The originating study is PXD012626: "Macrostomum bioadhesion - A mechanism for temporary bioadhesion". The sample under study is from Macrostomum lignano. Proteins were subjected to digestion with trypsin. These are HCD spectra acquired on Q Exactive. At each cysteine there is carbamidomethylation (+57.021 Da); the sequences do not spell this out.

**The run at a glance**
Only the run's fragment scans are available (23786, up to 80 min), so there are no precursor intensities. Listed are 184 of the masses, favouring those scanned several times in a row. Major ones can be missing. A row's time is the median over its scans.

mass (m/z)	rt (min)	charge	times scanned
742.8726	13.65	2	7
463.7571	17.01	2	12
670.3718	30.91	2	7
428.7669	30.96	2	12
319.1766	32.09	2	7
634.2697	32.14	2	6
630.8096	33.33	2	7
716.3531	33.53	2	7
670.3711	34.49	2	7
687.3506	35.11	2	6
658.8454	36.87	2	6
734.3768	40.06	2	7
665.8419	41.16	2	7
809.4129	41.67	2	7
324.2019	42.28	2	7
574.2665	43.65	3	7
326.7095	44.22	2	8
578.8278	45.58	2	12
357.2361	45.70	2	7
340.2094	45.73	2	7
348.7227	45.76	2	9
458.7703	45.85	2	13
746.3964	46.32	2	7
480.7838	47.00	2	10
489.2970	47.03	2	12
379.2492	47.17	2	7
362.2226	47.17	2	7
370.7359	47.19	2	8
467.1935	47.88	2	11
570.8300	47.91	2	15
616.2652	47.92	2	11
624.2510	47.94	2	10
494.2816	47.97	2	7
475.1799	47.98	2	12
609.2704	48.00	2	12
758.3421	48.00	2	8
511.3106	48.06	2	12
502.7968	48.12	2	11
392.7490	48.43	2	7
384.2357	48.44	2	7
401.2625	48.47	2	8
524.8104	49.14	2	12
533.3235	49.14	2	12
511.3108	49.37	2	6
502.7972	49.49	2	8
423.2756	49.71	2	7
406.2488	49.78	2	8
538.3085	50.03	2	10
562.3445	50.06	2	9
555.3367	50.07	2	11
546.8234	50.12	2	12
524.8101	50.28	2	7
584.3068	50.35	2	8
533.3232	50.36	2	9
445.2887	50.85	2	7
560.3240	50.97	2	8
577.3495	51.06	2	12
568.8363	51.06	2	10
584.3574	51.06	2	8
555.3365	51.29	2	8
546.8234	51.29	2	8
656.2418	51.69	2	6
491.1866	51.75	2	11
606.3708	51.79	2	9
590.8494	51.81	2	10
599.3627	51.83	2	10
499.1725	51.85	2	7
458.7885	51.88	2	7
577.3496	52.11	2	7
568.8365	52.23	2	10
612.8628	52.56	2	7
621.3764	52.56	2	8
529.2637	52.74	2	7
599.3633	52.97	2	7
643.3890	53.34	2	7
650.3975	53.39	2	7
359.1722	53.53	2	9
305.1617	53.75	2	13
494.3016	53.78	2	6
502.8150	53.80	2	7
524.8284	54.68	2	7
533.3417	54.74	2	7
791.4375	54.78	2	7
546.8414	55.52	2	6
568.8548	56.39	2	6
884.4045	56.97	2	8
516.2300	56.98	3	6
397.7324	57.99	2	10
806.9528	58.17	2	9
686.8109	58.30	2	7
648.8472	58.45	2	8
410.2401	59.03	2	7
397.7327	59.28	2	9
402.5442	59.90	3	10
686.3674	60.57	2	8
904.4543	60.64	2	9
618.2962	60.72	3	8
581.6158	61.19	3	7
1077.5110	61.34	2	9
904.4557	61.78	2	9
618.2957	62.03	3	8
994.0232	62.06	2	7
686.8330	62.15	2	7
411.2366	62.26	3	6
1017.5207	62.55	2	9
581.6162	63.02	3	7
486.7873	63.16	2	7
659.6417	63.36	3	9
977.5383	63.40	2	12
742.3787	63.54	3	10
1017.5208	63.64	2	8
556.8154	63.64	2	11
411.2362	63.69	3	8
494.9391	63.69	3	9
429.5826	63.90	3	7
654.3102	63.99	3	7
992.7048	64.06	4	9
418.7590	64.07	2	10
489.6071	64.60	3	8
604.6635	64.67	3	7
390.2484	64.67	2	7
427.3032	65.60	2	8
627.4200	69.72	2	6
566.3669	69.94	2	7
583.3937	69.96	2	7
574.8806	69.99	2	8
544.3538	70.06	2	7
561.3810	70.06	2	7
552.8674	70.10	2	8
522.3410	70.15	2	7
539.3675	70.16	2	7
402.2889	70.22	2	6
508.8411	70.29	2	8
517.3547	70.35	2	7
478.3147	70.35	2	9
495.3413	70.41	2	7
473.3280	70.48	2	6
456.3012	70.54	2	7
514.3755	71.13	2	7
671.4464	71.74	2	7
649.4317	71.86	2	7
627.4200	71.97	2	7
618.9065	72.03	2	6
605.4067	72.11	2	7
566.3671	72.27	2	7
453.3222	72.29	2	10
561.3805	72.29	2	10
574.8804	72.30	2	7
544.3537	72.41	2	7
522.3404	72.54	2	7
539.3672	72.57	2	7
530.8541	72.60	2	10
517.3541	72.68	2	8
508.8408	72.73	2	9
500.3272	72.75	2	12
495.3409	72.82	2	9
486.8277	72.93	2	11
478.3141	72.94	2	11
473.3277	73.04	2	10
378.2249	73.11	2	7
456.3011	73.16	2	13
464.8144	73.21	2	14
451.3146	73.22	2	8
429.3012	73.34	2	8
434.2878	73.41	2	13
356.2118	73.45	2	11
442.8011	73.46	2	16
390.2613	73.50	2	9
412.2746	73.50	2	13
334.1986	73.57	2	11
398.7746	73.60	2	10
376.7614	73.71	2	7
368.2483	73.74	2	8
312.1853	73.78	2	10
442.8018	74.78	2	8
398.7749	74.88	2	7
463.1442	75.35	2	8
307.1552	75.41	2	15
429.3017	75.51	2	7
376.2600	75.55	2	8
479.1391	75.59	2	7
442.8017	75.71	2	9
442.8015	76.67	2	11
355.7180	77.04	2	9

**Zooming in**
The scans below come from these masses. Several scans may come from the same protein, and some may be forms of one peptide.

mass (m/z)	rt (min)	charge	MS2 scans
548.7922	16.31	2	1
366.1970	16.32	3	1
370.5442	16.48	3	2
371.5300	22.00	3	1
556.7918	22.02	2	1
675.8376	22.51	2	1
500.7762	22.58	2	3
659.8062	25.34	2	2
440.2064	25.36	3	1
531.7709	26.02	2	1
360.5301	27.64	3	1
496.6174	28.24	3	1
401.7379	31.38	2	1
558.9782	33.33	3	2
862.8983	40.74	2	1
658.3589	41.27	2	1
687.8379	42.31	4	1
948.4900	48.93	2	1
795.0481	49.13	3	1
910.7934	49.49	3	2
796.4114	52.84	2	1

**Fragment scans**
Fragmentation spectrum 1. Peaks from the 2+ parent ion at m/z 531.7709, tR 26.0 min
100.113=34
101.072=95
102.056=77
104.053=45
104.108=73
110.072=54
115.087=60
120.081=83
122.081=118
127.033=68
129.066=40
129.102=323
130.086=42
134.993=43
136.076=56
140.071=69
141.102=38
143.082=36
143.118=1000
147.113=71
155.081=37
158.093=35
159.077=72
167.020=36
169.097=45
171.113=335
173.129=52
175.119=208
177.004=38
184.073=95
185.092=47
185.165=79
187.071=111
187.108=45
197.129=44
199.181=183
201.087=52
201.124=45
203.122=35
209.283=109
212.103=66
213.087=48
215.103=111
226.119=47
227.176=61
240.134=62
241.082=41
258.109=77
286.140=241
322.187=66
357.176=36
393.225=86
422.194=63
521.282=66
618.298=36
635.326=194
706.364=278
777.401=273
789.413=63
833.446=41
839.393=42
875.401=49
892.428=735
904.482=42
Hits:
1) AVDAANQAFR (0.99)
From: aldehyde dehydrogenase (NAD(+)) (A0A1I8IYE2)
Annotation: 101.072 = imm(Q), 115.087 = internal AA-28, 120.081 = imm(F), 143.082 = internal AA, 143.118 = a2, 158.093 = y1-17, 159.077 = internal DA-28, 171.113 = b2, 175.119 = y1, 187.071 = internal DA, 187.108 = internal VD-28, 215.103 = internal VD, 258.109 = internal DAA, 286.140 = b3, 322.187 = y2, 357.176 = b4, 393.225 = y3, 521.282 = y4, 618.298 = y5-17, 635.326 = y5, 706.364 = y6, 777.401 = y7, 875.401 = y8-17, 892.428 = y8

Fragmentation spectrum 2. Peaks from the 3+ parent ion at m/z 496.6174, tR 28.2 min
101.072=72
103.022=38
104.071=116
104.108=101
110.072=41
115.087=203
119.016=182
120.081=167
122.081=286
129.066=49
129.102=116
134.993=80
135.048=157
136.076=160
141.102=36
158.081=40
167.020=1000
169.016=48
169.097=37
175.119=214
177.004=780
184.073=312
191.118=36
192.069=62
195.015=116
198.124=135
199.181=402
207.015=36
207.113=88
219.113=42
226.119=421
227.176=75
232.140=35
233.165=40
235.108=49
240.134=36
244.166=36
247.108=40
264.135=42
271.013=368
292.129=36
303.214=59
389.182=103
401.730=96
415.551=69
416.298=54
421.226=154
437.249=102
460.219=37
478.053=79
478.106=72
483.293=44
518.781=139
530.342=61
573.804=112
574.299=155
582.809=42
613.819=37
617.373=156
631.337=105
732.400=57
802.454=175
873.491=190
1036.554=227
Hits:
1) LIPQYAGQSNLKR (0.99)
From: aldehyde dehydrogenase (NAD(+)) (A0A1I8IYE2)
Annotation: 101.072 = imm(Q), 136.076 = imm(Y), 175.119 = y1, 199.181 = a2, 227.176 = b2, 292.129 = internal YAG, 303.214 = y2, 389.182 = internal PQY, 401.730 = y7^2, 416.298 = y3, 421.226 = y11^3, 437.249 = y8^2, 460.219 = internal PQYA, 518.781 = y9^2, 530.342 = y4, 573.804 = y10-18^2, 574.299 = y10-17^2, 582.809 = y10^2, 617.373 = y5, 631.337 = y11^2, 802.454 = y7, 873.491 = y8, 1036.554 = y9

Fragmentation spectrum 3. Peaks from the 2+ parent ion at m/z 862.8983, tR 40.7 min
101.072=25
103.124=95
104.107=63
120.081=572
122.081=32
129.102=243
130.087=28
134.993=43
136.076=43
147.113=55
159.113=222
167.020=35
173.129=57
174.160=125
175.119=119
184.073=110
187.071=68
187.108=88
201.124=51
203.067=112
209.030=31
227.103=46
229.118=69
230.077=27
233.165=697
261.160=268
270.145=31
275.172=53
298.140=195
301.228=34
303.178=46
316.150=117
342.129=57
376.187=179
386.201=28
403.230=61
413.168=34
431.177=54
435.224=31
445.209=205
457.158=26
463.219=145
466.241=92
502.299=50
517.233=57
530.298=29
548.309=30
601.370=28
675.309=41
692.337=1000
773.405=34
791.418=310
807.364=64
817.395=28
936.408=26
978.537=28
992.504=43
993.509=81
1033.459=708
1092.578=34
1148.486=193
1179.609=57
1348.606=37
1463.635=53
Hits:
1) FIDSIDPEDPEYQR via the M+1 peak (0.99)
From: Class II aldolase/adducin N-terminal domain-containing protein (BOX15_Mlig033566g2, A0A267EC26)
Annotation: 101.072 = imm(Q), 120.081 = imm(F), 136.076 = imm(Y), 173.129 = internal SI-28, 175.119 = y1, 201.124 = internal SI, 203.067 = internal DS, 227.103 = internal PE, 229.118 = internal ID, 233.165 = a2, 261.160 = b2, 298.140 = internal IDS-18, 303.178 = y2, 316.150 = internal IDS, 342.129 = internal DPE, 376.187 = b3, 431.177 = internal DSID, 435.224 = a4, 445.209 = b4-18, 457.158 = internal DPED, 463.219 = b4, 466.241 = y3, 517.233 = y8^2, 675.309 = y5-17, 692.337 = y5, 807.364 = y6, 936.408 = y7, 1033.459 = y8, 1148.486 = y9, 1348.606 = y11, 1463.635 = y12

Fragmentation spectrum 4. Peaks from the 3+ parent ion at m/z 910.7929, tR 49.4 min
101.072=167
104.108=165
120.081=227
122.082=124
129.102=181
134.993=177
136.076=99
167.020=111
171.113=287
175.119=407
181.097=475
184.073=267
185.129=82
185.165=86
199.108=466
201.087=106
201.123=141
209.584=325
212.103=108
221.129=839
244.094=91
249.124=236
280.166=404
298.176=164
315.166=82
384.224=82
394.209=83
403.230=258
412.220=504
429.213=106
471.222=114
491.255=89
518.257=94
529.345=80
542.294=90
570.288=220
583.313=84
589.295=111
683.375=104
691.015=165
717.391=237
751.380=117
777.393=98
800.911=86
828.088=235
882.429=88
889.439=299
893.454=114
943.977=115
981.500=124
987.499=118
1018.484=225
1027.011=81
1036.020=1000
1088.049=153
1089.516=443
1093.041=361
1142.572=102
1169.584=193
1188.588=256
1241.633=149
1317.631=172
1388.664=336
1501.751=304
Hits:
1) TFPTVNPSTGQVIAEVAEGDKADIDR (0.99)
From: a variant or close relative of aldehyde dehydrogenase (NAD(+)) (A0A1I8IYE2)
Annotation: 101.072 = imm(Q), 120.081 = imm(F), 171.113 = internal VA, 175.119 = y1, 181.097 = internal PT-18, 185.129 = internal IA, 199.108 = internal PT, 201.087 = internal AE, 201.123 = internal TV, 212.103 = internal NP, 221.129 = a2, 249.124 = b2, 280.166 = internal PTV-18, 298.176 = internal PTV, 315.166 = internal TVN, 403.230 = y3, 412.220 = internal PTVN, 429.213 = b4-18, 471.222 = internal PSTGQ, 518.257 = y4, 570.288 = internal PSTGQV, 589.295 = y5, 717.391 = y6, 751.380 = y14^2, 800.911 = y15^2, 828.088 = y24^3, 889.439 = y8, 893.454 = y17^2, 943.977 = y18^2, 987.499 = y19^2, 1018.484 = y9, 1027.011 = y20-18^2, 1036.020 = y20^2, 1089.516 = y10, 1093.041 = y21^2, 1142.572 = y22^2, 1188.588 = y11, 1241.633 = y24^2, 1317.631 = y12, 1388.664 = y13, 1501.751 = y14

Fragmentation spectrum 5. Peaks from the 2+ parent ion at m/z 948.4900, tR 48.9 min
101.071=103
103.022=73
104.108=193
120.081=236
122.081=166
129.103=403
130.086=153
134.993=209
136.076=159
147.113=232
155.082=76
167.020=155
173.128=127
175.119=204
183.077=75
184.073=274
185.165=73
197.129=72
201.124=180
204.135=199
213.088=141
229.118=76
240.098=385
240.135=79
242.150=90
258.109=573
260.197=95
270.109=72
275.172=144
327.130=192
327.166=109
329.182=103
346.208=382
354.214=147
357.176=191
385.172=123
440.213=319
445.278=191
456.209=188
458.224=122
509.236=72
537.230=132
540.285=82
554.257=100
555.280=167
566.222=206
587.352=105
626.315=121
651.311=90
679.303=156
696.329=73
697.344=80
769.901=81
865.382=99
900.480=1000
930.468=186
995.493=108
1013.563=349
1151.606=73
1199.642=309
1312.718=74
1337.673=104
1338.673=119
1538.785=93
Hits:
1) AAGGPDNLWLPSEAAVAAGK via the M+1 peak (0.99)
From: Class II aldolase/adducin N-terminal domain-containing protein (BOX15_Mlig033566g2, A0A267EC26)
Annotation: 129.103 = y1-18, 130.086 = y1-17, 147.113 = y1, 204.135 = y2, 242.150 = internal AAV, 270.109 = internal GPD, 275.172 = y3, 327.130 = internal PDN, 329.182 = y4-17, 346.208 = y4, 385.172 = internal PSEA, 440.213 = internal PDNL, 445.278 = y5, 456.209 = internal PSEAA, 555.280 = internal PSEAAV, 566.222 = b7-17, 587.352 = y7, 679.303 = b8-17, 696.329 = b8, 865.382 = b9-17, 900.480 = y10, 995.493 = b10, 1013.563 = y11, 1199.642 = y12, 1312.718 = y13

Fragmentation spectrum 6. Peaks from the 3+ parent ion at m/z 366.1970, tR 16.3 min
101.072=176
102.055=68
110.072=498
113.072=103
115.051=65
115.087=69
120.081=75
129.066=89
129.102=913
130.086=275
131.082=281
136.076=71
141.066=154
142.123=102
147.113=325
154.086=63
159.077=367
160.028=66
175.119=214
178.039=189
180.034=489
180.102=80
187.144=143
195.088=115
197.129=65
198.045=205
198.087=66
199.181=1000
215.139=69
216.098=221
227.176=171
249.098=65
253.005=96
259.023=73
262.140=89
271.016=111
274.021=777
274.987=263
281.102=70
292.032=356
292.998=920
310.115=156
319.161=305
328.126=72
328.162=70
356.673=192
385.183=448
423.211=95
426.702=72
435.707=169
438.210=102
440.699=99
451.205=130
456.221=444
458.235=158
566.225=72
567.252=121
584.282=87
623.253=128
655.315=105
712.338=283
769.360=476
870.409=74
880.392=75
Hits:
1) LLTGGAQHGDK (0.99)
From: aldehyde dehydrogenase (NAD(+)) (A0A1I8IYE2)
Annotation: 101.072 = imm(Q), 110.072 = imm(H), 129.102 = y1-18, 130.086 = y1-17, 147.113 = y1, 198.087 = internal TGG-18, 199.181 = a2, 216.098 = internal TGG, 227.176 = b2, 262.140 = y2, 310.115 = internal HGD, 319.161 = y3, 328.162 = y6^2, 356.673 = y7^2, 385.183 = y8^2, 426.702 = y9-18^2, 435.707 = y9^2, 438.210 = y4-18, 456.221 = y4, 567.252 = y5-17, 584.282 = y5, 655.315 = y6, 712.338 = y7, 769.360 = y8, 870.409 = y9

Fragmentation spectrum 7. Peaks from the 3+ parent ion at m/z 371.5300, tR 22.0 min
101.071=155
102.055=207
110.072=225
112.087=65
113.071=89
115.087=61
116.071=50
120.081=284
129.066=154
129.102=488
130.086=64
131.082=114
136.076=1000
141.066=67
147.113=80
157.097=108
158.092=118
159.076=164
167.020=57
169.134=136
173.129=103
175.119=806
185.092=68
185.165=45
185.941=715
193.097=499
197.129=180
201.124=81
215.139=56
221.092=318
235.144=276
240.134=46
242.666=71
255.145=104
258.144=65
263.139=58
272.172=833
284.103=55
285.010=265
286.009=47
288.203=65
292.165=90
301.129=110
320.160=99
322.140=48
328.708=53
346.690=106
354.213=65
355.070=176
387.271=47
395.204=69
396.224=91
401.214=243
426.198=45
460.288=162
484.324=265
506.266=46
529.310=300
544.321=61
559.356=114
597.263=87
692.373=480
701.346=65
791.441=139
Hits:
1) TGYVYKEPR (0.99)
From: Class II aldolase/adducin N-terminal domain-containing protein (BOX15_Mlig033566g2, A0A267EC26)
Annotation: 102.055 = imm(E), 112.087 = imm(R-17), 131.082 = a2, 136.076 = imm(Y), 141.066 = b2-18, 158.092 = y1-17, 159.076 = b2, 175.119 = y1, 193.097 = internal GY-28, 221.092 = internal GY, 235.144 = internal YV-28, 240.134 = internal KE-18, 255.145 = y2-17, 258.144 = internal KE, 263.139 = internal YV, 272.172 = y2, 292.165 = internal YK, 320.160 = internal GYV, 322.140 = b3, 346.690 = y5^2, 396.224 = y6^2, 401.214 = y3, 506.266 = y8^2, 529.310 = y4, 692.373 = y5, 791.441 = y6

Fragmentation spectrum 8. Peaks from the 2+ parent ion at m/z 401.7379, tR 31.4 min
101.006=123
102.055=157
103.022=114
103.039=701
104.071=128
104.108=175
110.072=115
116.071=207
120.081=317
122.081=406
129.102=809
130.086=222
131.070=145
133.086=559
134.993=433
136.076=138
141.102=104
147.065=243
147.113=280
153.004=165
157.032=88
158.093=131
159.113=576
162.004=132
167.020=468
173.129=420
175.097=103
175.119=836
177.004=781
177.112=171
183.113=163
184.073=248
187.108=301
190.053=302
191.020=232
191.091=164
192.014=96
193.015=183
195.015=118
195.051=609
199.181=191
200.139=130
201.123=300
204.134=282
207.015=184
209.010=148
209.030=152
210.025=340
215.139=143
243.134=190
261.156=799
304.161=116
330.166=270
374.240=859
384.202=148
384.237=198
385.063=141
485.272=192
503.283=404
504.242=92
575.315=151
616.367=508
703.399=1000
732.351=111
Hits:
1) VSLELGGK (0.99)
From: aldehyde dehydrogenase (NAD(+)) (A0A1I8IYE2)
Annotation: 102.055 = imm(E), 129.102 = y1-18, 130.086 = y1-17, 147.113 = y1, 159.113 = a2, 187.108 = b2, 204.134 = y2, 261.156 = y3, 330.166 = internal SLE, 374.240 = y4, 485.272 = y5-18, 503.283 = y5, 616.367 = y6, 703.399 = y7

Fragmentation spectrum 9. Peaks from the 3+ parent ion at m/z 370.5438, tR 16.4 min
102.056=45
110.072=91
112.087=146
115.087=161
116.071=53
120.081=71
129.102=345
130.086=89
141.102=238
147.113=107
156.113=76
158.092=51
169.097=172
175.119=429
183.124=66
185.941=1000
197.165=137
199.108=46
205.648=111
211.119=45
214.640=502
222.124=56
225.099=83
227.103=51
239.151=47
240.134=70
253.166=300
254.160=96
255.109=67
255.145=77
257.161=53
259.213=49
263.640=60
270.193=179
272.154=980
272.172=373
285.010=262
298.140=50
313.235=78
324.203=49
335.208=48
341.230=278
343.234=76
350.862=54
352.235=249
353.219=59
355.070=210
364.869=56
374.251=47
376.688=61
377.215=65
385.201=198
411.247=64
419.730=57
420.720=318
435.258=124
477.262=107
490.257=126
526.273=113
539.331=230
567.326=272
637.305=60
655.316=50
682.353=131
Hits:
1) LRAPEDRPR (0.99)
From: Class II aldolase/adducin N-terminal domain-containing protein (BOX15_Mlig033566g2, A0A267EC26)
Annotation: 102.056 = imm(E), 112.087 = imm(R-17), 141.102 = internal AP-28, 158.092 = y1-17, 169.097 = internal AP, 175.119 = y1, 199.108 = internal PE-28, 214.640 = y3^2, 227.103 = internal PE, 253.166 = b2-17, 254.160 = y2-18, 255.145 = y2-17, 263.640 = y4-17^2, 270.193 = b2, 272.154 = y4^2, 272.172 = y2, 298.140 = internal APE, 313.235 = a3, 324.203 = b3-17, 341.230 = b3, 364.869 = p-17^3, 376.688 = y6-17^2, 385.201 = y6^2, 411.247 = y3-17, 419.730 = b7^2, 420.720 = y7^2, 490.257 = y8-17^2, 526.273 = y4-17, 539.331 = a5, 567.326 = b5, 655.316 = y5-17, 682.353 = b6

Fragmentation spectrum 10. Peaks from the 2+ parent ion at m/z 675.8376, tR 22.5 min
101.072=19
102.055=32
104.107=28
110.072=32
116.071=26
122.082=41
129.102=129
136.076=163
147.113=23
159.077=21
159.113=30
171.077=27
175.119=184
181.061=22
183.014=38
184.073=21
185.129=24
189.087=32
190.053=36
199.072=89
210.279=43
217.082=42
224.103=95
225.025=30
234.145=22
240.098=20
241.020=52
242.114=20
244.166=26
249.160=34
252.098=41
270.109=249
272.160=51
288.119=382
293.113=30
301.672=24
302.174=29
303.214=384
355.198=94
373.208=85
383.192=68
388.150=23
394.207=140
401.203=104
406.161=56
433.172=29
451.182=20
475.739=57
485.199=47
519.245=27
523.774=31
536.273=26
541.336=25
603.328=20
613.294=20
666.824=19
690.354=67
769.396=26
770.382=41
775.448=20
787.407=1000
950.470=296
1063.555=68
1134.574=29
Hits:
1) ESALYPSNADKR (0.99)
From: Glutathione S-transferase omega (BOX15_Mlig002587g1, A0A267EP57)
Annotation: 102.055 = a1, 136.076 = imm(Y), 159.077 = internal SA, 175.119 = y1, 185.129 = internal AL, 189.087 = a2, 199.072 = b2-18, 217.082 = b2, 270.109 = b3-18, 272.160 = internal SAL, 288.119 = b3, 303.214 = y2, 373.208 = a4, 383.192 = b4-18, 388.150 = internal SNAD, 394.207 = y7^2, 401.203 = b4, 475.739 = y8^2, 485.199 = internal PSNAD, 613.294 = internal PSNADK, 690.354 = y6, 769.396 = y7-18, 770.382 = y7-17, 787.407 = y7, 950.470 = y8, 1063.555 = y9

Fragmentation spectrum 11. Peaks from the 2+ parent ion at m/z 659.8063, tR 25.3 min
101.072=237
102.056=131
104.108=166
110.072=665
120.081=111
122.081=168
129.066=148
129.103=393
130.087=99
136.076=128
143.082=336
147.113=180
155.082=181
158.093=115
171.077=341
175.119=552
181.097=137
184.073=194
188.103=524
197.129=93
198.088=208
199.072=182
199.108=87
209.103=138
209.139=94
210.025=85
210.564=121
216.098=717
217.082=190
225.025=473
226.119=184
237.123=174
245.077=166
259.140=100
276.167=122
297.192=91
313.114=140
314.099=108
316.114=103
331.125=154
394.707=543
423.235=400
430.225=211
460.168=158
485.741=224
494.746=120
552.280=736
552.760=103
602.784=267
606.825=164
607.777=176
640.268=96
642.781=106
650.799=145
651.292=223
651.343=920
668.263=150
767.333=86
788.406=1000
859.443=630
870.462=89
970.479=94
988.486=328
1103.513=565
Hits:
1) NTDEAHVEFTR (0.99)
From: Glutathione S-transferase omega (BOX15_Mlig002587g1, A0A267EP57)
Annotation: 102.056 = imm(E), 110.072 = imm(H), 120.081 = imm(F), 158.093 = y1-17, 175.119 = y1, 188.103 = a2, 198.088 = b2-18, 199.072 = b2-17, 209.103 = internal AH, 216.098 = b2, 217.082 = internal TD, 245.077 = internal DE, 259.140 = y2-17, 276.167 = y2, 313.114 = b3-18, 314.099 = b3-17, 316.114 = internal DEA, 331.125 = b3, 394.707 = y6^2, 423.235 = y3, 430.225 = y7^2, 460.168 = b4, 485.741 = y8-18^2, 494.746 = y8^2, 552.280 = y4, 602.784 = y10^2, 640.268 = a6, 650.799 = p-18^2, 651.292 = p-17^2, 651.343 = y5, 668.263 = b6, 767.333 = b7, 788.406 = y6, 859.443 = y7, 970.479 = y8-18, 988.486 = y8, 1103.513 = y9

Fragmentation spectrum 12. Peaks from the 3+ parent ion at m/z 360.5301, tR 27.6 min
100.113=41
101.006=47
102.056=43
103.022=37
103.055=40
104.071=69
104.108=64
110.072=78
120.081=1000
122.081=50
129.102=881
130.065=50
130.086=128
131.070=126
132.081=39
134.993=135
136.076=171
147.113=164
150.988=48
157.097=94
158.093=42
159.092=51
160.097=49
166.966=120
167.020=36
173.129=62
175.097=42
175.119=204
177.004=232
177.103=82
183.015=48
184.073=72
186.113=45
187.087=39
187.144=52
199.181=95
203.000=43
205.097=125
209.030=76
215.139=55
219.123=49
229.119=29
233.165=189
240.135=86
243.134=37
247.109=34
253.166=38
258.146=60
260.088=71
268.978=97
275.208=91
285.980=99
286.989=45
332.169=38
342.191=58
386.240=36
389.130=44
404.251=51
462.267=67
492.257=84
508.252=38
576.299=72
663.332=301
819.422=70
Hits:
1) LFGVSGDEKK (0.99)
From: Glutathione S-transferase omega (BOX15_Mlig002587g1, A0A267EP57)
Annotation: 102.056 = imm(E), 120.081 = imm(F), 129.102 = y1-18, 130.086 = y1-17, 147.113 = y1, 233.165 = a2, 260.088 = internal SGD, 275.208 = y2, 332.169 = y6^2, 386.240 = y3-18, 389.130 = internal SGDE, 404.251 = y3, 576.299 = y5, 663.332 = y6, 819.422 = y8

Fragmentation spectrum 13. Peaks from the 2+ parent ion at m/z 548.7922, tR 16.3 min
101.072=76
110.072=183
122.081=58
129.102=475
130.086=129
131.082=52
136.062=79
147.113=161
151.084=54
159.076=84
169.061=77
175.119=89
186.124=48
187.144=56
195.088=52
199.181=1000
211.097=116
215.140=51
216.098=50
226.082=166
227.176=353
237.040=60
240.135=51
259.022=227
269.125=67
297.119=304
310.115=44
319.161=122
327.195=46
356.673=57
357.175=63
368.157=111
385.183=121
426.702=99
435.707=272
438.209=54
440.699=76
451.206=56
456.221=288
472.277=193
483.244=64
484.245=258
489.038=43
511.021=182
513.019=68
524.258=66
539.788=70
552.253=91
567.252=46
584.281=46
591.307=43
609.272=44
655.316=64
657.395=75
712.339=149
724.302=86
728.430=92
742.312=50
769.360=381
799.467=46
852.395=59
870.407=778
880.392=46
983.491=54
The same neutral mass as scan 6, at another charge and at about the same time. The peaks in common include that scan's y5, y6, y7, y7^2, y8, y8^2, y9 and y9^2.
Hits:
1) LLTGGAQHGDK (0.99)
From: aldehyde dehydrogenase (NAD(+)) (A0A1I8IYE2)
Annotation: 101.072 = imm(Q), 110.072 = imm(H), 129.102 = y1-18, 130.086 = y1-17, 131.082 = internal TG-28, 147.113 = y1, 159.076 = internal TG, 187.144 = internal LT-28, 195.088 = internal HG, 199.181 = a2, 215.140 = internal LT, 216.098 = internal TGG, 227.176 = b2, 310.115 = internal HGD, 319.161 = y3, 356.673 = y7^2, 385.183 = y8^2, 426.702 = y9-18^2, 435.707 = y9^2, 438.209 = y4-18, 456.221 = y4, 483.244 = y10-18^2, 539.788 = p-18^2, 567.252 = y5-17, 584.281 = y5, 655.316 = y6, 712.339 = y7, 769.360 = y8, 852.395 = y9-18, 870.407 = y9, 983.491 = y10

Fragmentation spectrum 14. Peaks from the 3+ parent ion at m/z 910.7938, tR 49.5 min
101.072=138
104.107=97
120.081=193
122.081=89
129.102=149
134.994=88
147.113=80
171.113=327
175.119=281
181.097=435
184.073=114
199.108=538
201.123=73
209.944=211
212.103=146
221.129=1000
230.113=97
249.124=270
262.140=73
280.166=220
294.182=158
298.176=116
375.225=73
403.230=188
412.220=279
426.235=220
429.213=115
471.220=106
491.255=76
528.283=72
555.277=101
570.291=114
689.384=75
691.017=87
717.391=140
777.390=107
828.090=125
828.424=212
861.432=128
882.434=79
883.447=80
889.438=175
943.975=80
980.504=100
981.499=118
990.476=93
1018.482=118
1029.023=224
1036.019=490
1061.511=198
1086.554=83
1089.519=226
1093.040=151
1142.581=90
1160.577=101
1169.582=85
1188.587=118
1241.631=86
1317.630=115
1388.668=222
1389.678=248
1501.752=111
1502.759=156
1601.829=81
Same precursor as scan 4 and at about the same time. The peaks in common include that scan's y13, y14, y18^2, y20^2, y21^2, y22^2, y24^2 and y24^3.
Hits:
1) TFPTVNPSTGQVIAEVAEGDKADIDR (0.99)
From: a variant or close relative of aldehyde dehydrogenase (NAD(+)) (A0A1I8IYE2)
Annotation: 101.072 = imm(Q), 120.081 = imm(F), 175.119 = y1, 221.129 = a2, 249.124 = b2, 280.166 = internal PTV-18, 298.176 = internal PTV, 403.230 = y3, 412.220 = internal PTVN, 429.213 = b4-18, 471.220 = internal PSTGQ, 528.283 = b5-18, 570.291 = internal PSTGQV, 717.391 = y6, 828.090 = y24^3, 828.424 = y24^3+i, 889.438 = y8, 943.975 = y18^2, 1018.482 = y9, 1036.019 = y20^2, 1089.519 = y10, 1093.040 = y21^2, 1142.581 = y22^2, 1188.587 = y11, 1241.631 = y24^2, 1317.630 = y12, 1388.668 = y13, 1389.678 = y13+i, 1501.752 = y14, 1502.759 = y14+i

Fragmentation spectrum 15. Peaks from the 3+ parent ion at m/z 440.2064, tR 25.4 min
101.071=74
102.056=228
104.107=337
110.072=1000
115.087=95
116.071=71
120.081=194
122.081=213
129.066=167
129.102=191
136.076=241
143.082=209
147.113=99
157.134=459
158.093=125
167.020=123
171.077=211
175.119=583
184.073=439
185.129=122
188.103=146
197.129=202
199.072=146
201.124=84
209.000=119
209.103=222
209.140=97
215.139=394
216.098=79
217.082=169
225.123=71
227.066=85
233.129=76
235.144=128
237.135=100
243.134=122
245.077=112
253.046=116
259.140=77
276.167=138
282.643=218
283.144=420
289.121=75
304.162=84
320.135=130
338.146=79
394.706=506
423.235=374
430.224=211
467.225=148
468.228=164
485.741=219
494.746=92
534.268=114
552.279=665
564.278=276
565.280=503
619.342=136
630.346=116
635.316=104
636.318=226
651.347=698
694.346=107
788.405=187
Same neutral mass as scan 11, in a different charge state and at about the same time. Recurring here: scan 11's y2, y3, y4, y5, y6, y6^2, y7^2 and y8^2.
Hits:
1) NTDEAHVEFTR (0.99)
From: Glutathione S-transferase omega (BOX15_Mlig002587g1, A0A267EP57)
Annotation: 102.056 = imm(E), 110.072 = imm(H), 120.081 = imm(F), 158.093 = y1-17, 175.119 = y1, 188.103 = a2, 199.072 = b2-17, 209.103 = internal AH, 209.140 = internal HV-28, 216.098 = b2, 217.082 = internal TD, 227.066 = internal DE-18, 237.135 = internal HV, 245.077 = internal DE, 259.140 = y2-17, 276.167 = y2, 320.135 = internal EAH-18, 338.146 = internal EAH, 394.706 = y6^2, 423.235 = y3, 430.224 = y7^2, 485.741 = y8-18^2, 494.746 = y8^2, 534.268 = y4-18, 552.279 = y4, 651.347 = y5, 788.405 = y6

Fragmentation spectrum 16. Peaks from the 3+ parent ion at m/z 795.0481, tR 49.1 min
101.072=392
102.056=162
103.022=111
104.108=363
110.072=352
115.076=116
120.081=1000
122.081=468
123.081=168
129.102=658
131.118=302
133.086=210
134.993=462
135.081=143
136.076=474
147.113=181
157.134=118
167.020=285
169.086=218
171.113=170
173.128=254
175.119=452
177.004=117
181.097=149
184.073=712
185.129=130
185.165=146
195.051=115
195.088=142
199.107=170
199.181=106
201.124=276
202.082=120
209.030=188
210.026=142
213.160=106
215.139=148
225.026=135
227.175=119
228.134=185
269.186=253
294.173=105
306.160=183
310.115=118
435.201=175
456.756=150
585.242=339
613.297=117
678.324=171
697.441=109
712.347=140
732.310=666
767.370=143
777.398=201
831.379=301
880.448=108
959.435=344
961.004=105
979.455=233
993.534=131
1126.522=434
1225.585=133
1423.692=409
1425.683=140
Hits:
1) HGDAGFFVQPTVFSDVKDEMR via the M+1 peak (0.99)
From: a variant or close relative of aldehyde dehydrogenase (NAD(+)) (A0A1I8IYE2)
Annotation: 101.072 = imm(Q), 102.056 = imm(E), 110.072 = imm(H), 120.081 = imm(F), 175.119 = y1, 195.088 = b2, 306.160 = y2, 310.115 = b3, 435.201 = y3, 585.242 = b6, 613.297 = y10^2, 678.324 = y5, 712.347 = y12^2, 732.310 = b7, 767.370 = y13-18^2, 777.398 = y6, 831.379 = b8, 959.435 = b9, 979.455 = y8, 1126.522 = y9, 1225.585 = y10, 1423.692 = y12

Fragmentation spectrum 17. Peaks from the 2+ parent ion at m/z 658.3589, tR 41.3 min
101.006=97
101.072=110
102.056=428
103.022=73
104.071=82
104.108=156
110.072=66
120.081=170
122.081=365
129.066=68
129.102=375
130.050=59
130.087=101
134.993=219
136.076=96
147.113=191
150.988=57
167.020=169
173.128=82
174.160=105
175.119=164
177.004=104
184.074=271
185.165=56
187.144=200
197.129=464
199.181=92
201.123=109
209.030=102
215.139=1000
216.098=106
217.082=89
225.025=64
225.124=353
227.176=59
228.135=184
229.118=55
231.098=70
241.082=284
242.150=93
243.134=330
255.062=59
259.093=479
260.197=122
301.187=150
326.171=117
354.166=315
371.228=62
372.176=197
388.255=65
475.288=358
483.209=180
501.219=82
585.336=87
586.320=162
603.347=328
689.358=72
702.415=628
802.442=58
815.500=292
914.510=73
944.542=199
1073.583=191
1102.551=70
Hits:
1) ELEEIVQSQLK (0.99)
From: Class II aldolase/adducin N-terminal domain-containing protein (BOX15_Mlig033566g2, A0A267EC26)
Annotation: 101.072 = imm(Q), 102.056 = a1, 129.102 = y1-18, 130.087 = y1-17, 147.113 = y1, 215.139 = a2, 216.098 = internal QS, 225.124 = b2-18, 228.135 = internal VQ, 231.098 = internal EE-28, 241.082 = internal EE-18, 242.150 = internal QL, 243.134 = b2, 259.093 = internal EE, 260.197 = y2, 354.166 = b3-18, 371.228 = y3-17, 372.176 = b3, 388.255 = y3, 475.288 = y4, 483.209 = b4-18, 501.219 = b4, 585.336 = y5-18, 586.320 = y5-17, 603.347 = y5, 702.415 = y6, 815.500 = y7, 944.542 = y8, 1073.583 = y9

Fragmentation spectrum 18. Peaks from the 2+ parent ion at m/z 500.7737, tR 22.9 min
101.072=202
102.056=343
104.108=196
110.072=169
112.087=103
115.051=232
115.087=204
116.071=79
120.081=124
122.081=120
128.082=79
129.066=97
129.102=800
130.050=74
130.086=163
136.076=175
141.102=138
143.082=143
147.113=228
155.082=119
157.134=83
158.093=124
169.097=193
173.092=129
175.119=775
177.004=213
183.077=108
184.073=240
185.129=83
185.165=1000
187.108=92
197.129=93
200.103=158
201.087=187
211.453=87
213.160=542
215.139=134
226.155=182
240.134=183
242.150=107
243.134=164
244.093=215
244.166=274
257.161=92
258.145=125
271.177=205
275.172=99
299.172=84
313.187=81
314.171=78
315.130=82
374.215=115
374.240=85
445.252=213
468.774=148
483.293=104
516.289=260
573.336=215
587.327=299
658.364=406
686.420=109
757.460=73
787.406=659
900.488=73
Hits:
1) GGEALAQVQK (0.90)
From: KH domain-containing protein (A0A1I8IQI4)
Annotation: 101.072 = imm(Q), 102.056 = imm(E), 115.051 = b2, 129.102 = y1-18, 130.086 = y1-17, 147.113 = y1, 244.093 = b3, 257.161 = y2-18, 258.145 = y2-17, 275.172 = y2, 315.130 = b4, 374.240 = y3, 573.336 = y5, 686.420 = y6, 757.460 = y7

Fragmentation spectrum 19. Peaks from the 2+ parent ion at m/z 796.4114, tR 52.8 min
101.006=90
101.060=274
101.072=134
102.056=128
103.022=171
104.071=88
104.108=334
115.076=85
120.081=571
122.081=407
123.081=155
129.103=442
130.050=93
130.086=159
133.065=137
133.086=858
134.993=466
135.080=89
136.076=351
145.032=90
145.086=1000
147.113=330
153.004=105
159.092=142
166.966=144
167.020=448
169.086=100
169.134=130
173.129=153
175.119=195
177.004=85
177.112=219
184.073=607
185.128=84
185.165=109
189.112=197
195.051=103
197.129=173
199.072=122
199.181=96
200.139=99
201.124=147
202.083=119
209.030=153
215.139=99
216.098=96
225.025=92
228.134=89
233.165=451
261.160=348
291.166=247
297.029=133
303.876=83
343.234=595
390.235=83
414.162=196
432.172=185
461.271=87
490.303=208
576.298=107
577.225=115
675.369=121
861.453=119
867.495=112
Hits:
1) LFINNEWVDAVSGK (0.99)
From: aldehyde dehydrogenase (NAD(+)) (A0A1I8IYE2)
Annotation: 102.056 = imm(E), 120.081 = imm(F), 129.103 = y1-18, 130.086 = y1-17, 147.113 = y1, 159.092 = imm(W), 233.165 = a2, 261.160 = b2, 291.166 = y3, 390.235 = y4, 461.271 = y5, 576.298 = y6, 675.369 = y7, 861.453 = y8

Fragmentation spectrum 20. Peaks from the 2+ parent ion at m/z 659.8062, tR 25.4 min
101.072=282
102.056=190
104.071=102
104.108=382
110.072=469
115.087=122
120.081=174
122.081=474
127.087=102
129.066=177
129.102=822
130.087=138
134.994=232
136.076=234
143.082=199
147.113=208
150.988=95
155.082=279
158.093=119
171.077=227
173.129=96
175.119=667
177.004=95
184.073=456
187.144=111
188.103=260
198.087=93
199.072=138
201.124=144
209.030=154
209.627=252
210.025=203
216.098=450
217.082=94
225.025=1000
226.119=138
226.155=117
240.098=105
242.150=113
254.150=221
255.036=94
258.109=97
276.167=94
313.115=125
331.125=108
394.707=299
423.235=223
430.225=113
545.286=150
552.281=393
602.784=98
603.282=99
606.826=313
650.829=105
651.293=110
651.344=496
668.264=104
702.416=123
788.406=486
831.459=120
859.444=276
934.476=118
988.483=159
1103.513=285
The same precursor as scan 11 and at about the same time. Recurring here: that scan's y5, y6, y6^2, y7, y7^2, y8, y9 and y10^2.
Hits:
1) NTDEAHVEFTR (0.99)
From: Glutathione S-transferase omega (BOX15_Mlig002587g1, A0A267EP57)
Annotation: 102.056 = imm(E), 110.072 = imm(H), 120.081 = imm(F), 158.093 = y1-17, 175.119 = y1, 188.103 = a2, 198.087 = b2-18, 199.072 = b2-17, 216.098 = b2, 276.167 = y2, 313.115 = b3-18, 331.125 = b3, 394.707 = y6^2, 423.235 = y3, 430.225 = y7^2, 552.281 = y4, 602.784 = y10^2, 603.282 = y10^2+i, 651.293 = p-17^2, 651.344 = y5, 668.264 = b6, 788.406 = y6, 859.444 = y7, 988.483 = y8, 1103.513 = y9

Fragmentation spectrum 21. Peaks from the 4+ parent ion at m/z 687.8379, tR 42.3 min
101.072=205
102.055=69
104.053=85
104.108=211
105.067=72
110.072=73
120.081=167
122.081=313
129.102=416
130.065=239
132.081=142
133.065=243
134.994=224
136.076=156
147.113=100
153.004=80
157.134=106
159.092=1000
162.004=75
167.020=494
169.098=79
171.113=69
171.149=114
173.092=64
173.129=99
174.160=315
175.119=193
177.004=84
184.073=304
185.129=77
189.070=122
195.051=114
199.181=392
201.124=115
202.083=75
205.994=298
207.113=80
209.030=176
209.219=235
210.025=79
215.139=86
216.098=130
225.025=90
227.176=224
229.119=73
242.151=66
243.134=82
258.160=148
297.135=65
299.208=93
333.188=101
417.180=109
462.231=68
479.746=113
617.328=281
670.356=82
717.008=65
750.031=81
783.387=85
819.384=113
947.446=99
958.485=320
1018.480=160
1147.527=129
Hits: unassigned

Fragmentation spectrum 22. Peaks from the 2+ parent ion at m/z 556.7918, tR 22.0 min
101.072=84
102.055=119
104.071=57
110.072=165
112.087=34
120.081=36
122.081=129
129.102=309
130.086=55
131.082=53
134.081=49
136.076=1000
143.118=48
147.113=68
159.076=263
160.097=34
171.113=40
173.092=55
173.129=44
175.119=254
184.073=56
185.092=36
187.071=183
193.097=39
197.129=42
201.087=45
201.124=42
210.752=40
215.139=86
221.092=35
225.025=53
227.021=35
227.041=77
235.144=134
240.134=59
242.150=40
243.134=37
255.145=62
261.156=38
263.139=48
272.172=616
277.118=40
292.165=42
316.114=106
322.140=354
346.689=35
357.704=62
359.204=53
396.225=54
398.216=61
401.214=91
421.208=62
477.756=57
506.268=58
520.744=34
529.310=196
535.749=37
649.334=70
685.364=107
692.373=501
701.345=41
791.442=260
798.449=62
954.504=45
The same neutral mass as scan 7, in a different charge state and at about the same time. Shared peaks include scan 7's y2, y3, y4, y5, y5^2, y6, y6^2 and y8^2.
Hits:
1) TGYVYKEPR (0.99)
From: Class II aldolase/adducin N-terminal domain-containing protein (BOX15_Mlig033566g2, A0A267EC26)
Annotation: 102.055 = imm(E), 112.087 = imm(R-17), 131.082 = a2, 136.076 = imm(Y), 159.076 = b2, 175.119 = y1, 193.097 = internal GY-28, 221.092 = internal GY, 235.144 = internal YV-28, 255.145 = y2-17, 263.139 = internal YV, 272.172 = y2, 292.165 = internal YK, 322.140 = b3, 346.689 = y5^2, 396.225 = y6^2, 401.214 = y3, 421.208 = b4, 477.756 = y7^2, 506.268 = y8^2, 529.310 = y4, 692.373 = y5, 791.442 = y6, 954.504 = y7
Probably mixed in: DAELSSLHNK [z=2] - 147.113 = y1, 187.071 = b2, 261.156 = y2, 316.114 = b3, 398.216 = y3, 685.364 = y6, 798.449 = y7

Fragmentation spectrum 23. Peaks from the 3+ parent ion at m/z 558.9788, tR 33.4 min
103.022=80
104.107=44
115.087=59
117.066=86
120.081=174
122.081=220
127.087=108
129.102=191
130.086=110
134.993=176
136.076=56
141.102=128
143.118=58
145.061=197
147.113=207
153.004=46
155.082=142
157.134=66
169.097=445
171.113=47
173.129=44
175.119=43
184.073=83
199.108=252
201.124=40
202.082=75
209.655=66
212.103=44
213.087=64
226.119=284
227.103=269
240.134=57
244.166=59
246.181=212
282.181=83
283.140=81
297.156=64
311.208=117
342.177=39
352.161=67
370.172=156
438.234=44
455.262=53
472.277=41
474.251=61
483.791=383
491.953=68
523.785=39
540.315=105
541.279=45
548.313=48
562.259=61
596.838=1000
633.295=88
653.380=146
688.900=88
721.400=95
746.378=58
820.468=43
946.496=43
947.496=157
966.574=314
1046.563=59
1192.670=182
Hits:
1) SGGPAIPEPIRQPEVK (0.99)
From: aldehyde dehydrogenase (NAD(+)) (A0A1I8IYE2)
Annotation: 117.066 = a2, 127.087 = internal GP-28, 129.102 = y1-18, 130.086 = y1-17, 141.102 = internal PA-28, 145.061 = b2, 147.113 = y1, 155.082 = internal GP, 169.097 = internal PA, 184.073 = b3-18, 199.108 = internal PE-28, 202.082 = b3, 212.103 = internal GGP, 226.119 = internal QP, 227.103 = internal PE, 246.181 = y2, 282.181 = internal PAI, 283.140 = internal GGPA, 342.177 = a5, 352.161 = b5-18, 370.172 = b5, 472.277 = y4, 483.791 = y8^2, 491.953 = y13^3, 548.313 = y9^2, 596.838 = y10^2, 653.380 = y11^2, 688.900 = y12^2, 721.400 = internal PEPIRQ, 966.574 = y8, 1192.670 = y10

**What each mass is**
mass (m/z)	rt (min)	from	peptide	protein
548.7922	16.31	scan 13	LLTGGAQHGDK	aldehyde dehydrogenase (NAD(+)) (A0A1I8IYE2)
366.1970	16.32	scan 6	LLTGGAQHGDK	aldehyde dehydrogenase (NAD(+)) (A0A1I8IYE2)
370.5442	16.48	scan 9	LRAPEDRPR	Class II aldolase/adducin N-terminal domain-containing protein (A0A267EC26)
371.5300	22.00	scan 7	TGYVYKEPR	Class II aldolase/adducin N-terminal domain-containing protein (A0A267EC26)
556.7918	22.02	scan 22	TGYVYKEPR	Class II aldolase/adducin N-terminal domain-containing protein (A0A267EC26)
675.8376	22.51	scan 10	ESALYPSNADKR	Glutathione S-transferase omega (A0A267EP57)
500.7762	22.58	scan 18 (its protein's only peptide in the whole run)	GGEALAQVQK	KH domain-containing protein (A0A1I8IQI4) (rests on one peptide)
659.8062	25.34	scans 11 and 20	NTDEAHVEFTR	Glutathione S-transferase omega (A0A267EP57)
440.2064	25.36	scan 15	NTDEAHVEFTR	Glutathione S-transferase omega (A0A267EP57)
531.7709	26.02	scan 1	AVDAANQAFR	aldehyde dehydrogenase (NAD(+)) (A0A1I8IYE2)
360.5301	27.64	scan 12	LFGVSGDEKK	Glutathione S-transferase omega (A0A267EP57)
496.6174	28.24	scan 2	LIPQYAGQSNLKR	aldehyde dehydrogenase (NAD(+)) (A0A1I8IYE2)
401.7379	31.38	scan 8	VSLELGGK	aldehyde dehydrogenase (NAD(+)) (A0A1I8IYE2)
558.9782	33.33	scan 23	SGGPAIPEPIRQPEVK	aldehyde dehydrogenase (NAD(+)) (A0A1I8IYE2)
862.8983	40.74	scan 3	FIDSIDPEDPEYQR via the M+1 peak	Class II aldolase/adducin N-terminal domain-containing protein (A0A267EC26)
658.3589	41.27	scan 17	ELEEIVQSQLK	Class II aldolase/adducin N-terminal domain-containing protein (A0A267EC26)
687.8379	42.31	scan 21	no label	-
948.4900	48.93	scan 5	AAGGPDNLWLPSEAAVAAGK via the M+1 peak	Class II aldolase/adducin N-terminal domain-containing protein (A0A267EC26)
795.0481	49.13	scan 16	HGDAGFFVQPTVFSDVKDEMR via the M+1 peak	a variant or close relative of aldehyde dehydrogenase (NAD(+)) (A0A1I8IYE2)
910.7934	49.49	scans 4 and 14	TFPTVNPSTGQVIAEVAEGDKADIDR	a variant or close relative of aldehyde dehydrogenase (NAD(+)) (A0A1I8IYE2)
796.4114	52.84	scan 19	LFINNEWVDAVSGK	aldehyde dehydrogenase (NAD(+)) (A0A1I8IYE2)

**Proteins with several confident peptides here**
- Scans 1, 2, 4, 6, 8, 13, 14, 16, 19 and 23: 8 peptides of aldehyde dehydrogenase (NAD(+)) (A0A1I8IYE2) or of its close relatives.
- Scans 3, 5, 7, 9, 17 and 22: 5 peptides of Class II aldolase/adducin N-terminal domain-containing protein (BOX15_Mlig033566g2, A0A267EC26). These scans cover residues 60-73, 106-116, 361-380 and 412-429 of its 504 residues.
- Scans 10, 11, 12, 15 and 20: 3 peptides of Glutathione S-transferase omega (BOX15_Mlig002587g1, A0A267EP57). These scans cover residues 114-125, 146-155 and 235-245 of its 257 residues.